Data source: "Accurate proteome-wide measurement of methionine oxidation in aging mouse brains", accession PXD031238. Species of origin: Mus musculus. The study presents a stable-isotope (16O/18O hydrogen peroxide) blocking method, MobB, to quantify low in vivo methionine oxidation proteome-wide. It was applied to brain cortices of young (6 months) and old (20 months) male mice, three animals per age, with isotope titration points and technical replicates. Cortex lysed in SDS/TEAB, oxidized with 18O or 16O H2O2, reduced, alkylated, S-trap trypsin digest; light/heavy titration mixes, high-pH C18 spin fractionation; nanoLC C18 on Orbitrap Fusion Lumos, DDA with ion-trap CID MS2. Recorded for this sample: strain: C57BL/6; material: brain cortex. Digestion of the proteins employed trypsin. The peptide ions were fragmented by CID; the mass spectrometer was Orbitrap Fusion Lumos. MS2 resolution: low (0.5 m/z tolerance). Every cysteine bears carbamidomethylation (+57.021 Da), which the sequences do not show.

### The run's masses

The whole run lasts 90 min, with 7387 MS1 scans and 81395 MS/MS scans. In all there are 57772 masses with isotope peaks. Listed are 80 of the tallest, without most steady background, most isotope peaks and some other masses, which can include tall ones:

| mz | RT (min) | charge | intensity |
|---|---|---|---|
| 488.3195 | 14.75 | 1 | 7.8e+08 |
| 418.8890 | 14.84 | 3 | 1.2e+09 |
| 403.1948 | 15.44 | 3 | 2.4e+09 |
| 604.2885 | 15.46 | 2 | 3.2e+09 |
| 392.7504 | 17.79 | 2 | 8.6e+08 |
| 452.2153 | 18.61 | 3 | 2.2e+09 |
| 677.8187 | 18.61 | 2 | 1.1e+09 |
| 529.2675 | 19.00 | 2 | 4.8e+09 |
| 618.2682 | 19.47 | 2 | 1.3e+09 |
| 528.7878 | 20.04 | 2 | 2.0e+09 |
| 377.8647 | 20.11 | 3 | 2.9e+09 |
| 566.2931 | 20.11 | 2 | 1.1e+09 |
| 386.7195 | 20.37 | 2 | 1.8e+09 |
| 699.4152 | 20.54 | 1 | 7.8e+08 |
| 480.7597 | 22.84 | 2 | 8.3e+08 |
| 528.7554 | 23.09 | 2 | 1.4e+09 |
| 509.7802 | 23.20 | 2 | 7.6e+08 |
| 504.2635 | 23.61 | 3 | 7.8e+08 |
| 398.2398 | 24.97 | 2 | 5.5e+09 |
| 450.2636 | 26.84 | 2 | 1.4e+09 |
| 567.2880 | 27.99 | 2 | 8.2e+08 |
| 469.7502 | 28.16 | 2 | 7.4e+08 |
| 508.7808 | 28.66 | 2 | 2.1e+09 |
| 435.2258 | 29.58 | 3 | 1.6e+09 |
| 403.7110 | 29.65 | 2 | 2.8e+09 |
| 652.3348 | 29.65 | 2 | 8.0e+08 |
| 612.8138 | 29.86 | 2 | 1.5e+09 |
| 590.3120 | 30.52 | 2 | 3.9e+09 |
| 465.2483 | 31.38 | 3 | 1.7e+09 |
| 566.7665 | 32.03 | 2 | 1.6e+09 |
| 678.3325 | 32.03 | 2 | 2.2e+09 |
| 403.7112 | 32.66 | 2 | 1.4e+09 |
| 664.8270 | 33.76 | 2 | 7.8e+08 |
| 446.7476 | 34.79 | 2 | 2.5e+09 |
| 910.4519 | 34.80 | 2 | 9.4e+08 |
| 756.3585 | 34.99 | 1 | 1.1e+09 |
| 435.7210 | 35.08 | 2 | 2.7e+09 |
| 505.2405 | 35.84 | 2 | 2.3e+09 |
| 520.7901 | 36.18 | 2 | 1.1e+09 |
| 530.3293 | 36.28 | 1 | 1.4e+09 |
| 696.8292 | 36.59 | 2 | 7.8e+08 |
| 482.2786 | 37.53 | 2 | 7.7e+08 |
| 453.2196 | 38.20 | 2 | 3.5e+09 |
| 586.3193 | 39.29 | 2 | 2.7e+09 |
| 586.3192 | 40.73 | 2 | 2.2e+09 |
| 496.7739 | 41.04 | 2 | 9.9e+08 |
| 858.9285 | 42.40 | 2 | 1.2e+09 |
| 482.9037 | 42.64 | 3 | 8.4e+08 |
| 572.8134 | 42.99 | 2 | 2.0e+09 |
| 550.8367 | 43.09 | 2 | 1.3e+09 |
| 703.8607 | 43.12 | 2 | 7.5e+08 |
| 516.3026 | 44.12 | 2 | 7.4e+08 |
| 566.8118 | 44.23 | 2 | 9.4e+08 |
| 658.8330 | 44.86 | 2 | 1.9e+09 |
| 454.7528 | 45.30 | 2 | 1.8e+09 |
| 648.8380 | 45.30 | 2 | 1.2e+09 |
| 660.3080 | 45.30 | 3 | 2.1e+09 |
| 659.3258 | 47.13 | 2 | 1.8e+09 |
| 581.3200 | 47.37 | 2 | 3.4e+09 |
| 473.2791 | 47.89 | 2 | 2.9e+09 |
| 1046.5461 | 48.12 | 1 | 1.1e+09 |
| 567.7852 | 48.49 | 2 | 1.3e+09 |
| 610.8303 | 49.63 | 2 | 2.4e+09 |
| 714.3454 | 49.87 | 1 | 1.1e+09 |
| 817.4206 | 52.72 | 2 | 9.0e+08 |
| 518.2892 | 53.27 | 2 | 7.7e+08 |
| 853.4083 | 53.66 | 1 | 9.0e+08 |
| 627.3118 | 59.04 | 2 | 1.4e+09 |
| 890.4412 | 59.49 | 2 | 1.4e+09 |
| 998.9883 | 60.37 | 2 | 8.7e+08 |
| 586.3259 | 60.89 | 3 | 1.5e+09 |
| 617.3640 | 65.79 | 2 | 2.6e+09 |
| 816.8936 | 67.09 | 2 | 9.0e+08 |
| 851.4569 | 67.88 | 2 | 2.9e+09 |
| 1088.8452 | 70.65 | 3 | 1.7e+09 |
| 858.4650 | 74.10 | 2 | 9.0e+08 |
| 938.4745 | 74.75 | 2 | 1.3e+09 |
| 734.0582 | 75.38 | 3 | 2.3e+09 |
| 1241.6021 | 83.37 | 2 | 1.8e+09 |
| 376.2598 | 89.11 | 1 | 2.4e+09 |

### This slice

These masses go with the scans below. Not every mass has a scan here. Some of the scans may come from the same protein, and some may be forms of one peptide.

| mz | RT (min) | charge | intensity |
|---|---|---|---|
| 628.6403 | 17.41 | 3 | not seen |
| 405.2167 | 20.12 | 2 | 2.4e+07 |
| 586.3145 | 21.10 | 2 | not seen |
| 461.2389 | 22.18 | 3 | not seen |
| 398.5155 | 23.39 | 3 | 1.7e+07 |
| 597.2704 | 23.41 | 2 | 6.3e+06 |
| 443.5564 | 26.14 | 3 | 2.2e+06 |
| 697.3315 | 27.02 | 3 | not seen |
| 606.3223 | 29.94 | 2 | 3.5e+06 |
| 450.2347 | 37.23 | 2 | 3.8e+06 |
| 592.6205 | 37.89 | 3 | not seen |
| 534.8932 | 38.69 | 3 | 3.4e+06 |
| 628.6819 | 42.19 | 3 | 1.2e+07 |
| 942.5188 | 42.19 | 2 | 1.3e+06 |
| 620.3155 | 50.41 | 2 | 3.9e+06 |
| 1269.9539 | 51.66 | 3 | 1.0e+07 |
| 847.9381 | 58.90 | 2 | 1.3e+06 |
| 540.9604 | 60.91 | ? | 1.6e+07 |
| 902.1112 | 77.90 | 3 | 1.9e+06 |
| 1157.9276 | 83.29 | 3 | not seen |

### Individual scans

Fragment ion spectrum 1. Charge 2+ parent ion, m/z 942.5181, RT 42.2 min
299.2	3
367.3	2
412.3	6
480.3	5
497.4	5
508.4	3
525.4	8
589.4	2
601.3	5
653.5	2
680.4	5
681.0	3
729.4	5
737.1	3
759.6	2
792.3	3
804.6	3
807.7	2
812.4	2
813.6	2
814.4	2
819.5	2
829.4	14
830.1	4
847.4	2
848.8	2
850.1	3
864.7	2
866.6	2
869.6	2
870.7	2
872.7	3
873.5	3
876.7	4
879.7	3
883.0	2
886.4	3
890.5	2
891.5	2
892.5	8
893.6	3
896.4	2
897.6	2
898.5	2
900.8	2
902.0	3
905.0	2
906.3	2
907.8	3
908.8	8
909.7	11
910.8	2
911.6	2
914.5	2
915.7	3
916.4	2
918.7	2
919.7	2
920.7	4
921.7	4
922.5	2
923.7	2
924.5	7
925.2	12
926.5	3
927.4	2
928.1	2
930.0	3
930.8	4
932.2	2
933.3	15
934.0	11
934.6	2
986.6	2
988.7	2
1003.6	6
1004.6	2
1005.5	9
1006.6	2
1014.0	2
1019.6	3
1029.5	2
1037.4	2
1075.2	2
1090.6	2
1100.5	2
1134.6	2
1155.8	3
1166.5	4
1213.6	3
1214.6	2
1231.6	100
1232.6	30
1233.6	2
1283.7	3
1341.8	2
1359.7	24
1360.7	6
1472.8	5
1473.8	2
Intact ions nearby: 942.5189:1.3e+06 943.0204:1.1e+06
Candidates, best first:
  LIGQIKPELYQGTGPGGR [high]
Peak identities:
y7 601.3
y8 729.4
y9 892.5
y10 1005.5
y11 1134.6
y12 1231.6
y13 1359.7
y13^2+ 680.4
y14 1472.8
y16^2+ 829.4
b4 412.3
b5 525.4
b6 653.5
b8 879.7
b10 1155.8
b11 1283.7
y12-H2O 1213.6
b5-NH3 508.4
a5 497.4
parent-H2O^2+ 933.3
y9 isotope 893.6
y10 isotope 1006.6
y12 isotope 1232.6
y13 isotope 1360.7
y14 isotope 1473.8

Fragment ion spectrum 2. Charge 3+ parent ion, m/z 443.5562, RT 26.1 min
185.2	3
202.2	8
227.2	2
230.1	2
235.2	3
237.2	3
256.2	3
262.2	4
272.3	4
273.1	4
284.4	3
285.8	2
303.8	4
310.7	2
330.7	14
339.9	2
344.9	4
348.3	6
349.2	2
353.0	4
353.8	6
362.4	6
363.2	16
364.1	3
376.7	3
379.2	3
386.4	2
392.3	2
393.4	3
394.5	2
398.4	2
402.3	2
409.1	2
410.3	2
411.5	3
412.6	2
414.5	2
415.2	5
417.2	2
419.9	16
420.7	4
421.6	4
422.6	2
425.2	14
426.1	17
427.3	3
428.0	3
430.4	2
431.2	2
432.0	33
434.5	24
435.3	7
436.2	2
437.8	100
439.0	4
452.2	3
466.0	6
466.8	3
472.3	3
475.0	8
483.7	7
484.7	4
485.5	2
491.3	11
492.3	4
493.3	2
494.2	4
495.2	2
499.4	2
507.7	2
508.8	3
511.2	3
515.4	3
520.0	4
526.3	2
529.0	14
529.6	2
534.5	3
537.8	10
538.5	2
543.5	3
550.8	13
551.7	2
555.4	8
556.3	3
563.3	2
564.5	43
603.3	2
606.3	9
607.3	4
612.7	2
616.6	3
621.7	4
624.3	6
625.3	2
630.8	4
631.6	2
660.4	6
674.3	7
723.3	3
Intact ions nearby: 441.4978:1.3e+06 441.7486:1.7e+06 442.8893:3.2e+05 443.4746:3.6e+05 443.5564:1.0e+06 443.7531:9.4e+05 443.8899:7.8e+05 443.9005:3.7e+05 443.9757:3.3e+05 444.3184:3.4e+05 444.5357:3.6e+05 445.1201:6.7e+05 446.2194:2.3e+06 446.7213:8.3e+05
Candidates, best first:
  NM[Oxidation]TAEFKKTDK [medium]
Peak identities:
y4 491.3
b5 563.3
b7^2+ 419.9
y3 or b3 363.2
b8-H2O^2+ or y8-H2O^2+ 475.0
parent-H2O^3+ 437.8
y4 isotope 492.3

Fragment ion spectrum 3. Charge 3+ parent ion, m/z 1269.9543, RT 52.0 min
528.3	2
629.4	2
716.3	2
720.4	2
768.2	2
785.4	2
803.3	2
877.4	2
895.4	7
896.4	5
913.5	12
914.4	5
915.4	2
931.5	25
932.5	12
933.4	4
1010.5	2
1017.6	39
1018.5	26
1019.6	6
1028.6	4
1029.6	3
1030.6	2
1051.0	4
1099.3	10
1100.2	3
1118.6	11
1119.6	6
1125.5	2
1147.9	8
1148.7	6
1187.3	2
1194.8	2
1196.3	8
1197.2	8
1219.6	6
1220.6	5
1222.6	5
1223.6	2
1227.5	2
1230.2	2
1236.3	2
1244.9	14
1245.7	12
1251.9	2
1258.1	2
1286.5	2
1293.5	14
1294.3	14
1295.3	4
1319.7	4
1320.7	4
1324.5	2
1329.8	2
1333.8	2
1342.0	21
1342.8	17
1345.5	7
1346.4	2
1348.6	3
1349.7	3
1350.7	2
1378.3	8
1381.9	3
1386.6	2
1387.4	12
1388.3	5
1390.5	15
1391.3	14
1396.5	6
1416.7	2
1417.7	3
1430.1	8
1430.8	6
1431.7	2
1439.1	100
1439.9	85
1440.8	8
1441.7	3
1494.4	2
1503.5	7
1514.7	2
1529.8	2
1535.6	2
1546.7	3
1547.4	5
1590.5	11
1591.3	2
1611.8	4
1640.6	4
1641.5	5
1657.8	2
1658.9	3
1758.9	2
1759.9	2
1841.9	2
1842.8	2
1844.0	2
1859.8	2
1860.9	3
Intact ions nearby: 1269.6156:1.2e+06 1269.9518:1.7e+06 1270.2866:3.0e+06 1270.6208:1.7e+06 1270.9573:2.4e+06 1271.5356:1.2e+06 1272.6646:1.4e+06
Candidates, best first:
  ALDEVTSSQPPPPPPPPPPTQ[Deamidated]EAQETTPSLDEELSK [medium]
  ALDEVTSSQPPPPPPPPPPTQEAQ[Deamidated]ETTPSLDEELSK [very low]
The fragments leave the site open.
Peak identities for the first candidate:
y9 1017.6
y10 1118.6
y11 1219.6
y12 1348.6
y19^2+ 1051.0
y20^2+ 1099.3
y22^2+ 1196.3
y23^2+ 1244.9
y24^2+ 1293.5
y25^2+ 1342.0
y26^2+ 1390.5
y27^2+ 1439.1
y28^2+ 1503.5
y30^2+ 1590.5
b6 629.4
b7 716.3
b8 803.3
b9 931.5
b10 1028.6
b11 1125.5
b12 1222.6
b13 1319.7
y15-H2O 1658.9
b8-H2O 785.4
b9-H2O 913.5
b27-H2O^2+ 1387.4
b9 isotope 932.5
y9 isotope 1018.5
b10 isotope 1029.6
y10 isotope 1119.6
y11 isotope 1220.6
b12 isotope 1223.6
b13 isotope 1320.7
y12 isotope 1349.7

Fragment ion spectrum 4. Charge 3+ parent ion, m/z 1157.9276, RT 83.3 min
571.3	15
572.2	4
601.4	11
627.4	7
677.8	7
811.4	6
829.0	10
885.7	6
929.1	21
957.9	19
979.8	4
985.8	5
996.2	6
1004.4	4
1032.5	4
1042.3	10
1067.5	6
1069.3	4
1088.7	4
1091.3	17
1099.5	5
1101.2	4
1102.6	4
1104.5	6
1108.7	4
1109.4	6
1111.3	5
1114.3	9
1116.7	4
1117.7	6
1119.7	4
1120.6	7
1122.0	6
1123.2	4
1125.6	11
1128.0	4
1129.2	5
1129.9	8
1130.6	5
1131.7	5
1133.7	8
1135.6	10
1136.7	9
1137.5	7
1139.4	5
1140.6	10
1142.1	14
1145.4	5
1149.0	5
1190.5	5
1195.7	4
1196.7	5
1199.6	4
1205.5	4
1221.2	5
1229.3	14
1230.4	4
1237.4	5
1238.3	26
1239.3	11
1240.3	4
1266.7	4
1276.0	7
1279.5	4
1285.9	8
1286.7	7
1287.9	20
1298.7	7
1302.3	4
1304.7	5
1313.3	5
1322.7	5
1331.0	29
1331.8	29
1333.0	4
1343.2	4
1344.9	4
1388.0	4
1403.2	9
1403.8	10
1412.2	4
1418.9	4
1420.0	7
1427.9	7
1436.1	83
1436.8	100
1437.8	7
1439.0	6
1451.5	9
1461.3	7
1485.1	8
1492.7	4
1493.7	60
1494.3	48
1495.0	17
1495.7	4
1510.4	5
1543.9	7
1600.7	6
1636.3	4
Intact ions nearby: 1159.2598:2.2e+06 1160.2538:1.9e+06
Candidates, best first:
  LSADVDPLSVQM[Oxidation]DLLSLSSQTPSLNRDPIWR via the M+2 peak [medium]
  LSADVDPLSVQ[Deamidated]M[Oxidation]DLLSLSSQTPSLNRDPIWR via the M+1 peak [very low]
Either deamidation, or the instrument picked a heavier isotope.
Peak identities for the first candidate:
y4 571.3
y14^2+ 829.0
y15^2+ 885.7
y16^2+ 929.1
y18^2+ 1042.3
y21^2+ 1237.4
b6 601.4
b8 811.4
b11 1125.6
y4 isotope 572.2

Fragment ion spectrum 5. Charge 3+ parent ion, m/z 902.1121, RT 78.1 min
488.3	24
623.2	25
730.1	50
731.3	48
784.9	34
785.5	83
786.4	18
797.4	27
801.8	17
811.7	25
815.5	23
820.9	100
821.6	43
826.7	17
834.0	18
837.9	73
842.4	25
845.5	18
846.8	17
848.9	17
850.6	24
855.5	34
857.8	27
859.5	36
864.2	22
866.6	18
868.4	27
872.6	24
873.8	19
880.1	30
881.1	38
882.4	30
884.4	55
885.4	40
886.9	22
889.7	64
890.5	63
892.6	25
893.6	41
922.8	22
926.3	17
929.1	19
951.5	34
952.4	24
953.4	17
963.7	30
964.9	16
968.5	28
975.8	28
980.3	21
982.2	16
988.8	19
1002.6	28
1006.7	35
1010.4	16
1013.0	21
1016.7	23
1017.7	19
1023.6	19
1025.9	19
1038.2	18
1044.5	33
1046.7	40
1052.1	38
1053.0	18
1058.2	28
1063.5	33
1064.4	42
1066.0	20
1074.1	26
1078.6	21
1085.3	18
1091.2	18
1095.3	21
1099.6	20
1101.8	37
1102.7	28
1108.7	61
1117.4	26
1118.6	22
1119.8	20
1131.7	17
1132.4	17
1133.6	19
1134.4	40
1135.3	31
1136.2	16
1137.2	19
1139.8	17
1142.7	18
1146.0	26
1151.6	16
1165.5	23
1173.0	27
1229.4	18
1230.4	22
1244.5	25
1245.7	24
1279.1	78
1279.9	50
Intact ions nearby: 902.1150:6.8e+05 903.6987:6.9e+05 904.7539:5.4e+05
Candidates, best first: no peptide assigned

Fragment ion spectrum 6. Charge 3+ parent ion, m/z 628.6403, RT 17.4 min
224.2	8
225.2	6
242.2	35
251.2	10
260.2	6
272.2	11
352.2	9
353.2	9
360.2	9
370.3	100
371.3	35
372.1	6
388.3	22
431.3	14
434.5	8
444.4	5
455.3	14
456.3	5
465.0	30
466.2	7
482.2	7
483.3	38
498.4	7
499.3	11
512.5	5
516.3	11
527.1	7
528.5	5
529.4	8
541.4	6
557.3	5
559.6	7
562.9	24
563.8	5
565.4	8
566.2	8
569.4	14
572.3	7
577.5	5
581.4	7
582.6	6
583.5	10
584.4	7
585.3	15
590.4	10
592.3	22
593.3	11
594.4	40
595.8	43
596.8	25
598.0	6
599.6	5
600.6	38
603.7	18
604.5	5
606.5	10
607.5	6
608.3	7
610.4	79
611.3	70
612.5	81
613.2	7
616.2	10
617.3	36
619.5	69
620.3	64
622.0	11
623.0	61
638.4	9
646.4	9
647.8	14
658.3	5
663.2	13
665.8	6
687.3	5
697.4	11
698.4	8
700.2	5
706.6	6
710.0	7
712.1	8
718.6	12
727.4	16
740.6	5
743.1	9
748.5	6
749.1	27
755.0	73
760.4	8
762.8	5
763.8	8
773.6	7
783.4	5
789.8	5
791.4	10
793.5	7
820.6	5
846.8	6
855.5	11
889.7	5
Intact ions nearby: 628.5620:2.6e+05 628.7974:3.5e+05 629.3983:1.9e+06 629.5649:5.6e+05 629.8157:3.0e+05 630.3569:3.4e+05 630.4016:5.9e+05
Candidates, best first:
  RDSPLQGGGQQNSQAGQR [high]
Peak identities:
y3 360.2
y4 431.3
y6 646.4
y7 760.4
y12^2+ 594.4
y15^2+ 763.8
b2 272.2
b5 569.4
b6 697.4
b11^2+ 562.9
b13^2+ 663.2
b14^2+ 727.4
b16^2+ 791.4
b17^2+ or y17-H2O^2+ 855.5
parent-H2O^3+ 623.0

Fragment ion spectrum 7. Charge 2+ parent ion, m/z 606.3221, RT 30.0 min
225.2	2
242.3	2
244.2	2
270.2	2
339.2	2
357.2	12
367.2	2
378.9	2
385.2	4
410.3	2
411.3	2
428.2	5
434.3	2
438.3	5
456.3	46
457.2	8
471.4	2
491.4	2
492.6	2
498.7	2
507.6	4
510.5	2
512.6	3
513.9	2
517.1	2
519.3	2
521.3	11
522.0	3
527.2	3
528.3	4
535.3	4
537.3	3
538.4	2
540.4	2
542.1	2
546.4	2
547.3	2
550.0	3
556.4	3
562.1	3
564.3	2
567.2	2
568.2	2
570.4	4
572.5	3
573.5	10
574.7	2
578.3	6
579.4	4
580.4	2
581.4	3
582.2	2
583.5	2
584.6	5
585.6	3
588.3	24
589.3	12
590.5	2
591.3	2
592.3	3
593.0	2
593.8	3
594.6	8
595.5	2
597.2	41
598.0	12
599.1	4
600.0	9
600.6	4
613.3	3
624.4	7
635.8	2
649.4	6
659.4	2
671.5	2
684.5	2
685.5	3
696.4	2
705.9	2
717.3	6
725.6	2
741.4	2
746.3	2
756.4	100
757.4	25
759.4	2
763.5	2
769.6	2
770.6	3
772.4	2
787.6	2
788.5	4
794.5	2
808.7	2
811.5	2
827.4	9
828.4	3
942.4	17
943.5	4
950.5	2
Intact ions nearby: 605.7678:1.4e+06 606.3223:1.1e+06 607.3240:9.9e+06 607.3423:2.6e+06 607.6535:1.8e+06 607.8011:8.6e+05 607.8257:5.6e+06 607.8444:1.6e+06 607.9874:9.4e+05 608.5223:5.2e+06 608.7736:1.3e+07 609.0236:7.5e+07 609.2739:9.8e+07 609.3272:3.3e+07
Candidates, best first:
  GLVDAPAPSAASR [high]
Peak identities:
y6 588.3
y7 659.4
y8 756.4
y9 827.4
y10 942.4
y11^2+ 521.3
b3 270.2
b4 385.2
b5 456.3
b7 624.4
y2-H2O 244.2
y6-H2O 570.4
b5-H2O 438.3
b6-H2O 535.3
a4 357.2
a5 428.2
parent-H2O^2+ 597.2
b5 isotope 457.2
y6 isotope 589.3
y8 isotope 757.4
y9 isotope 828.4
y10 isotope 943.5

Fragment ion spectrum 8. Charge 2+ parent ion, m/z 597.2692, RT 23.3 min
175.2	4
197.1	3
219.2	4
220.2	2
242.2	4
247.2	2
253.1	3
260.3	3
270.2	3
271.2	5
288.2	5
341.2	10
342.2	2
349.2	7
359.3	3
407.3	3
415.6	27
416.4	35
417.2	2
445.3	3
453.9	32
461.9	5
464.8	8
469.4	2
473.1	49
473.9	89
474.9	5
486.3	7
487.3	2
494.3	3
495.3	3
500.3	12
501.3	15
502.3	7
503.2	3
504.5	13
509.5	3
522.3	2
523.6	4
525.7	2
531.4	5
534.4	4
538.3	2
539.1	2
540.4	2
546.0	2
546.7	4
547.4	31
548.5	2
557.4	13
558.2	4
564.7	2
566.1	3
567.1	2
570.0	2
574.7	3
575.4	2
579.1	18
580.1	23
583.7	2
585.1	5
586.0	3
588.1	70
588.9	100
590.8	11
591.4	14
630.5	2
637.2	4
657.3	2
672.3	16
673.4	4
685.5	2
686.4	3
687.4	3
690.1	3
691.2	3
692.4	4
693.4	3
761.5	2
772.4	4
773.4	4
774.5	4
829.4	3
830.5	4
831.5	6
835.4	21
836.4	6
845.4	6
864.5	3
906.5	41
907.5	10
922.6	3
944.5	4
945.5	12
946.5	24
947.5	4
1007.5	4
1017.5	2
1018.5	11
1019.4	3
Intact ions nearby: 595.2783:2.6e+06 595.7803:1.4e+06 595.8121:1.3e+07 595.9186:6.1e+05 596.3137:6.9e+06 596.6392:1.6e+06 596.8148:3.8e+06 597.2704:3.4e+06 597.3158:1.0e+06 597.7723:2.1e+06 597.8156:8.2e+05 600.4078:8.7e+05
Candidates, best first:
  WTAYDAHSSR [high]
Peak identities:
y1 175.2
y3 349.2
y4 486.3
y5 557.4
y6 672.3
y7 835.4
y8 906.5
y8^2+ 453.9
y9 1007.5
b2 288.2
b3 359.3
b4 522.3
b5 637.2
b7 845.4
y4-NH3 469.4
b3-H2O 341.2
a2 260.3
a4 494.3
y9^2+ or b4-H2O 504.5
parent-H2O^2+ 588.1
y4 isotope 487.3
y5 isotope 558.2
y6 isotope 673.4
y7 isotope 836.4
y8 isotope 907.5

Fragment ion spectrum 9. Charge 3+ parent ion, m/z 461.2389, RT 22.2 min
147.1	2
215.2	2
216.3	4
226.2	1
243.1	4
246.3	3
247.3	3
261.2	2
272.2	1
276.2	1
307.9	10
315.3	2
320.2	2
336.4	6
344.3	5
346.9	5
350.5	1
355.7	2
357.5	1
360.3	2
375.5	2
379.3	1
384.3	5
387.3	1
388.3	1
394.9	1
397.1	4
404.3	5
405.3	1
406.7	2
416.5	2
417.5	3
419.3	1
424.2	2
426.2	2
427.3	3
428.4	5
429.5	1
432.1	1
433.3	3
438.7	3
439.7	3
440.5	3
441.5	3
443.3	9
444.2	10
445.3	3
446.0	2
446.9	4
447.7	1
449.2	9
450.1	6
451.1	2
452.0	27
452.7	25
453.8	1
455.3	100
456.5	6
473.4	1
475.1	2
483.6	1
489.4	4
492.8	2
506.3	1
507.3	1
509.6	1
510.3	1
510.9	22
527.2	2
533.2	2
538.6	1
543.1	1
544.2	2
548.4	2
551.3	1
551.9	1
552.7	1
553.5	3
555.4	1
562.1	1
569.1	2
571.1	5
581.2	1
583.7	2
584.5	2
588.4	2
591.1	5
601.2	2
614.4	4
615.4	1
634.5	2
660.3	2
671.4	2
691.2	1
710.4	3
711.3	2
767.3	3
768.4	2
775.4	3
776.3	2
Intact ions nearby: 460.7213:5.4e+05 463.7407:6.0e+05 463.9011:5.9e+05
Candidates, best first:
  IRSQEPGSGPPEK [high]
Peak identities:
y9^2+ 449.2
y6^2+ or b5^2+ 307.9
parent-H2O^3+ 455.3

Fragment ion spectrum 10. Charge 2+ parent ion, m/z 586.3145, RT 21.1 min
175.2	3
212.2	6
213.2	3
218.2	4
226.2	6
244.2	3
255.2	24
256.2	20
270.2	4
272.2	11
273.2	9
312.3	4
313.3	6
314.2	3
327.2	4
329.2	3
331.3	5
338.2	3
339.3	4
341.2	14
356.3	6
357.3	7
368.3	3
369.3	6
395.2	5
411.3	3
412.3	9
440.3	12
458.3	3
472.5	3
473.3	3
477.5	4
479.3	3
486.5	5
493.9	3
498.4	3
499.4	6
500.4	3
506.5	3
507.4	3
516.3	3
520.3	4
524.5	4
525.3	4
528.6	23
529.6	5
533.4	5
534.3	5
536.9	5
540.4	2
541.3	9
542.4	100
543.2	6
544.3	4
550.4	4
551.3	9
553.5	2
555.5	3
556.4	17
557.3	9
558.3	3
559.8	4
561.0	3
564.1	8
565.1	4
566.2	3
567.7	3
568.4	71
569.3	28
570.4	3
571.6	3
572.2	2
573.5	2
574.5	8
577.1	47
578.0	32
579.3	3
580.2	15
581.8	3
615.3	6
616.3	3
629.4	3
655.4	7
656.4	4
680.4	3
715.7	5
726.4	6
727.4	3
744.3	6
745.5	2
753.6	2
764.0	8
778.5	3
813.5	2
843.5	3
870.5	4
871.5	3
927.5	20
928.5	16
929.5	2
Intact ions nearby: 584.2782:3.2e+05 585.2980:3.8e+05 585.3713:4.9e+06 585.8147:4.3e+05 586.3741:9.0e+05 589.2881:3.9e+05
Candidates, best first:
  DKGGSAVGGGPLR via the M+1 peak [high]
Peak identities:
y1 175.2
y6 556.4
y8 726.4
y9 813.5
y10 870.5
y11 927.5
y12^2+ 528.6
b2 244.2
b6 516.3
b7 615.3
b2-H2O 226.2
b4-NH3 341.2
parent-H2O^2+ 577.1
b7 isotope 616.3
y8 isotope 727.4
y10 isotope 871.5

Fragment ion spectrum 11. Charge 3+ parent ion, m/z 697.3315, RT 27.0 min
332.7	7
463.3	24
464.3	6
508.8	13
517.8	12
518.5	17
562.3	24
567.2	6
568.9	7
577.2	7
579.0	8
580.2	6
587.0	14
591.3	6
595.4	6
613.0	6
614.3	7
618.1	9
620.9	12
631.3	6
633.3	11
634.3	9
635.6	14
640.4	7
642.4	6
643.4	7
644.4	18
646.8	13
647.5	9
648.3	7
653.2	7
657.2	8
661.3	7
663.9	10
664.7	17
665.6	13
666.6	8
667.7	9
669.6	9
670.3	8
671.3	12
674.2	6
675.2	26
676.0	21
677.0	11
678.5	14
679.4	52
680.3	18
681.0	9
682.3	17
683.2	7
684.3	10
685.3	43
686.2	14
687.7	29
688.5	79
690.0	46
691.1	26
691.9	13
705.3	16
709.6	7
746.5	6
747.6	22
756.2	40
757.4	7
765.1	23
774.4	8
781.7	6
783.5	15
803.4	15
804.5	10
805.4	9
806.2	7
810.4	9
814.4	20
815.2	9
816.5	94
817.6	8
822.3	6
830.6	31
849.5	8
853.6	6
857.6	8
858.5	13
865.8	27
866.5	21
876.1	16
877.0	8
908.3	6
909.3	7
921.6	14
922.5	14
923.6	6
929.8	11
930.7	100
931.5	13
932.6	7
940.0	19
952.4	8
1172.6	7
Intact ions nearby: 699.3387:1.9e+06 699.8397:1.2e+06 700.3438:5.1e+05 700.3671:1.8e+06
Candidates, best first:
  TEEAM[Oxidation]LNQHSQLQVSSNR via the M+2 peak [medium]
Peak identities:
y4 463.3
y5 562.3
y7 803.4
y11^2+ 642.4
y13^2+ 756.2
y16^2+ 929.8
b11^2+ 643.4
y4 isotope 464.3
y7 isotope 804.5

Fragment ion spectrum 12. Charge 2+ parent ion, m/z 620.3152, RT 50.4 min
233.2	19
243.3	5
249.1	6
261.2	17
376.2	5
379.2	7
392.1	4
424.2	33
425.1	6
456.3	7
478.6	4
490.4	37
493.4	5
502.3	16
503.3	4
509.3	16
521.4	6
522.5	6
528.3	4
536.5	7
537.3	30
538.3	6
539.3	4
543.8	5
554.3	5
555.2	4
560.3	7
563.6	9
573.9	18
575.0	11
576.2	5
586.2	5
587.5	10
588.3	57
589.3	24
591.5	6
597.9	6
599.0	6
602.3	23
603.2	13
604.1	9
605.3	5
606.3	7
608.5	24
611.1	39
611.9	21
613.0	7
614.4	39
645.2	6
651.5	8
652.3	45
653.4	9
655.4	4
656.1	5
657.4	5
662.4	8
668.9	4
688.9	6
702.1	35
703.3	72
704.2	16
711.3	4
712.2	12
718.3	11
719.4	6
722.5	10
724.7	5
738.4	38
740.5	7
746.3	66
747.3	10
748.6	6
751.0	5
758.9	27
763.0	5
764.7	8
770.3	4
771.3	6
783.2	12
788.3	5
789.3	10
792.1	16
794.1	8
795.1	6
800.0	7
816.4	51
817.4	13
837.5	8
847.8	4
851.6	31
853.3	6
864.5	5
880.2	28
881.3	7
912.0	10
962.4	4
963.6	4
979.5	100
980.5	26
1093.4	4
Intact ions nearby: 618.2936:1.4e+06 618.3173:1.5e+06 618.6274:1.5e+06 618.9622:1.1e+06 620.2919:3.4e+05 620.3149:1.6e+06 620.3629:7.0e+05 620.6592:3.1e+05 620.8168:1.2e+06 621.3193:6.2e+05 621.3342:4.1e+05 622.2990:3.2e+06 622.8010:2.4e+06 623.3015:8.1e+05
Candidates, best first:
  LFYLDPDTQK [high]
Peak identities:
y3 376.2
y5 588.3
y6 703.3
y7 816.4
y8 979.5
y8^2+ 490.4
b2 261.2
b3 424.2
b4 537.3
b5 652.3
b7 864.5
y8-NH3 962.4
a2 233.2
a4 509.3
parent-H2O^2+ 611.1
b3 isotope 425.1
b4 isotope 538.3
y5 isotope 589.3
b5 isotope 653.4
y6 isotope 704.2
y7 isotope 817.4
y8 isotope 980.5

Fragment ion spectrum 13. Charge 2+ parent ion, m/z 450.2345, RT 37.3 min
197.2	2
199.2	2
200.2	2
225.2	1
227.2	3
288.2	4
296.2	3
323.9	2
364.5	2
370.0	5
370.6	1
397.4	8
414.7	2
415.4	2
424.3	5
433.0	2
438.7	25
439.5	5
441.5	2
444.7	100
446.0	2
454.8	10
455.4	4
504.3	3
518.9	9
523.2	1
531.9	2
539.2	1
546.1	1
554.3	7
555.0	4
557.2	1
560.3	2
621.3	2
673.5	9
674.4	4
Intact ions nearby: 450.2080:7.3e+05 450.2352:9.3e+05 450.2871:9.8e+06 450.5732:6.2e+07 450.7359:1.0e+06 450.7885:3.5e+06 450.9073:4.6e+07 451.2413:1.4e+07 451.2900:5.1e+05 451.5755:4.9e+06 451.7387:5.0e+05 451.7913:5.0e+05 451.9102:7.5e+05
Candidates, best first: no peptide assigned

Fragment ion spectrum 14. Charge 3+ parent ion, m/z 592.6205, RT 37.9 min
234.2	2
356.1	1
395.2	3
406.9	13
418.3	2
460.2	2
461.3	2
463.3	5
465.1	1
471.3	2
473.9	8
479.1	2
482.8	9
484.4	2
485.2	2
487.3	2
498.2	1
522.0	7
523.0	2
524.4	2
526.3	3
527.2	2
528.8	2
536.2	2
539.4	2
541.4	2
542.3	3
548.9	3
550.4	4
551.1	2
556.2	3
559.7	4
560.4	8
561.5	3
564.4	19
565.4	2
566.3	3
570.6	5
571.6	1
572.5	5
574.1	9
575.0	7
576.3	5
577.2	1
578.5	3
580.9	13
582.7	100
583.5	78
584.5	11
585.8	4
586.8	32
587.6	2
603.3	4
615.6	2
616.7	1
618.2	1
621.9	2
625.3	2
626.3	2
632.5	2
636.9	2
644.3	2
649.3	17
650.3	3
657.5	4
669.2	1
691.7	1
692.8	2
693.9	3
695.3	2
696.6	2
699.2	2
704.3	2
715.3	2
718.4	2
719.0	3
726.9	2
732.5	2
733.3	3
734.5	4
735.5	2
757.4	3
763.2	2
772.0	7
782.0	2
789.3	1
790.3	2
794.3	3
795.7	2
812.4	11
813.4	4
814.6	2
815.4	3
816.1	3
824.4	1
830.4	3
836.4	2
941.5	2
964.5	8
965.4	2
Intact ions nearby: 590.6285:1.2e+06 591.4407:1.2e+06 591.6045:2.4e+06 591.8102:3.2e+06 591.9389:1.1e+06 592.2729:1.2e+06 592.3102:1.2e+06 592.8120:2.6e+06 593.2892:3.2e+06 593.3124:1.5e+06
Candidates, best first:
  KFVEVMTEYN[Deamidated]ATQSK [high]
Peak identities:
y4 463.3
y6 649.3
y7 812.4
y7^2+ 406.9
y8^2+ 471.3
y11^2+ 636.9
b5 603.3
b6 734.5
b7^2+ 418.3
b8 964.5
b8^2+ 482.8
b9^2+ 564.4
parent-H2O^3+ 586.8
y6 isotope 650.3
b6 isotope 735.5
y7 isotope 813.4
b8 isotope 965.4

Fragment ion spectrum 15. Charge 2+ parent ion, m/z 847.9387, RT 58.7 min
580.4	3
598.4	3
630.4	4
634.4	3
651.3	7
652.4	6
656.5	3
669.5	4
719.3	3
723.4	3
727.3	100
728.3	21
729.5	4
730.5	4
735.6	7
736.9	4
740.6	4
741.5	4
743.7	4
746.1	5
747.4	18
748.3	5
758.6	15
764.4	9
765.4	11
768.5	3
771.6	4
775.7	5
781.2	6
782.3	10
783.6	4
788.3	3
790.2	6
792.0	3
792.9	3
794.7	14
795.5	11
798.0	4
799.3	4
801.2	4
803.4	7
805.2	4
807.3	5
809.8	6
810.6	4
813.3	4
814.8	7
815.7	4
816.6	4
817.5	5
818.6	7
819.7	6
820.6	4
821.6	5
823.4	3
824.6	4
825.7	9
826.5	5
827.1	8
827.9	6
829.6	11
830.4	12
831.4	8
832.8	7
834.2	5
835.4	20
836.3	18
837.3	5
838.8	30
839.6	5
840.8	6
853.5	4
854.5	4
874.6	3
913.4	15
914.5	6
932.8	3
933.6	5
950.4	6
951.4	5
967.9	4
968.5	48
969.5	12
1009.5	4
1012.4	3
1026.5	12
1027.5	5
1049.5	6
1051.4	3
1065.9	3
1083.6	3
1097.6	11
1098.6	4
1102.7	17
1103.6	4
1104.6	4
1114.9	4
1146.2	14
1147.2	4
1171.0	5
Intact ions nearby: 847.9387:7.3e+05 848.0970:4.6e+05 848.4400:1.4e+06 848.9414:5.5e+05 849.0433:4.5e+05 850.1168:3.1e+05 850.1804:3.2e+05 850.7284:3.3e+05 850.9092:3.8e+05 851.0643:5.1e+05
Candidates, best first:
  SLGLNLALADPPENDR [high]
Peak identities:
y5 630.4
y6 727.3
y8 913.4
y9 1026.5
y10 1097.6
b6 598.4
b8 782.3
b9 853.5
b10 968.5
y9-NH3 1009.5
b6-H2O 580.4
b8-H2O 764.4
b8-NH3 765.4
parent-H2O^2+ 838.8
y6 isotope 728.3
y8 isotope 914.5
b10 isotope 969.5
y9 isotope 1027.5
y10 isotope 1098.6

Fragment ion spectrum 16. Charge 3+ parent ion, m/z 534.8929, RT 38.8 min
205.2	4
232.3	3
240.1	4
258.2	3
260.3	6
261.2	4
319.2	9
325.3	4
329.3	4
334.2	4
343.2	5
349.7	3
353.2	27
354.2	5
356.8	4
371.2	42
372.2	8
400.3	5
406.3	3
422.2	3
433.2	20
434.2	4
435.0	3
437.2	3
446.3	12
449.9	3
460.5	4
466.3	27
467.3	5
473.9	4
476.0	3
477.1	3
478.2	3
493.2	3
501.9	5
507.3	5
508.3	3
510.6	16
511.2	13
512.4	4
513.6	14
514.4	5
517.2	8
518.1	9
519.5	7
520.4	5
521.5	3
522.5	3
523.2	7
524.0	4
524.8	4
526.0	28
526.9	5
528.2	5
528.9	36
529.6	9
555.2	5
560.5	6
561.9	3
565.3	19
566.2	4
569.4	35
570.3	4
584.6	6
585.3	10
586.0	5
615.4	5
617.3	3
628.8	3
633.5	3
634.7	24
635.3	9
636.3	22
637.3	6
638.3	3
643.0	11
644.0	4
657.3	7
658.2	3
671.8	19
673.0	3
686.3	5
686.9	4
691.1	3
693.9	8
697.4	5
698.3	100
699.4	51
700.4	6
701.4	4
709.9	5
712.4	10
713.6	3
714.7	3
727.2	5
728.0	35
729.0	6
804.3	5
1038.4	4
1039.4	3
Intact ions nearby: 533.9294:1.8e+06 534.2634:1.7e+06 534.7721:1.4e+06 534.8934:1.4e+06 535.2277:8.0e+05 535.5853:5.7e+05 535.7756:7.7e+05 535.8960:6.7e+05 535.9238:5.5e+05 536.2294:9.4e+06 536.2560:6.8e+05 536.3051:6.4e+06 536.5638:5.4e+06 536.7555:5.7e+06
Candidates, best first:
  HENEM[Oxidation]FSM[Oxidation]VFSGR [high]
Peak identities:
y2 232.3
y3 319.2
y4 466.3
y5 565.3
y6 712.4
y7^2+ 400.3
b5 657.3
b6 804.3
b7^2+ 446.3
b8 1038.4
b9^2+ 569.4
b10^2+ 643.0
b4-NH3 493.2
a3 353.2
parent-H2O^3+ 528.9
y4 isotope 467.3
y5 isotope 566.2
b5 isotope 658.2
y6 isotope 713.6
b8 isotope 1039.4

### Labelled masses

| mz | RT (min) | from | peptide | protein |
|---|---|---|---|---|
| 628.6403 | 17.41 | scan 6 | RDSPLQGGGQQNSQAGQR | Map4k4 |
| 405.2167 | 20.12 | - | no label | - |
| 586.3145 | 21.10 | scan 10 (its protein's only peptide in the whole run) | DKGGSAVGGGPLR via the M+1 peak | Syt3 (rests on one peptide) |
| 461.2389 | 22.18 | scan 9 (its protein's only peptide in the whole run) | IRSQEPGSGPPEK | Sstr3 (rests on one peptide) |
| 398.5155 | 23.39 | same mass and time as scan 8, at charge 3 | WTAYDAHSSR | Atp6v0a1 |
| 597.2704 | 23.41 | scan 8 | WTAYDAHSSR | Atp6v0a1 |
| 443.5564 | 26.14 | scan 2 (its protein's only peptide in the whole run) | NM[Oxidation]TAEFKKTDK (uncertain) | Rrp1b, if the peptide is right (rests on one peptide) |
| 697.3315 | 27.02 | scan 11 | TEEAM[Oxidation]LNQHSQLQVSSNR via the M+2 peak (uncertain) | Prickle2, if the peptide is right |
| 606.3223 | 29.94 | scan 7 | GLVDAPAPSAASR | Syn2 |
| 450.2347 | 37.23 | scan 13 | no label | - |
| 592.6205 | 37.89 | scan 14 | KFVEVMTEYN[Deamidated]ATQSK | Stx1b |
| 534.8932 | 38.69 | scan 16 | HENEM[Oxidation]FSM[Oxidation]VFSGR | Atp6v0a1 |
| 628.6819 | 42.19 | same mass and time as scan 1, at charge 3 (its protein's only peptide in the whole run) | LIGQIKPELYQGTGPGGR | Syt3 (rests on one peptide) |
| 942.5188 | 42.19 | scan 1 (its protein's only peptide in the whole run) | LIGQIKPELYQGTGPGGR | Syt3 (rests on one peptide) |
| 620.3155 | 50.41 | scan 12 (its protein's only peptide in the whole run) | LFYLDPDTQK | Dock9 (rests on one peptide) |
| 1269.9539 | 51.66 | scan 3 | ALDEVTSSQPPPPPPPPPPTQ[Deamidated]EAQETTPSLDEELSK (uncertain) | Dbn1, if the peptide is right |
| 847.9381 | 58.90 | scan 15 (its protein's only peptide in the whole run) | SLGLNLALADPPENDR | Vps35l (rests on one peptide) |
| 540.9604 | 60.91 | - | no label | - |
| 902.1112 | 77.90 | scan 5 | no label | - |
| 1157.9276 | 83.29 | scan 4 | LSADVDPLSVQM[Oxidation]DLLSLSSQTPSLNRDPIWR via the M+2 peak (uncertain) | Prickle2 |

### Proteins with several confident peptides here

- Scans 1 and 10: 2 peptides of Synaptotagmin-3 (Syt3, O35681). These scans cover residues 86-98 and 268-285 of its 587 residues.
- Scans 8 and 16: 2 peptides of V-type proton ATPase 116 kDa subunit a 1 (Atp6v0a1, Q9Z1G4). These scans cover residues 442-454 and 602-611 of its 839 residues.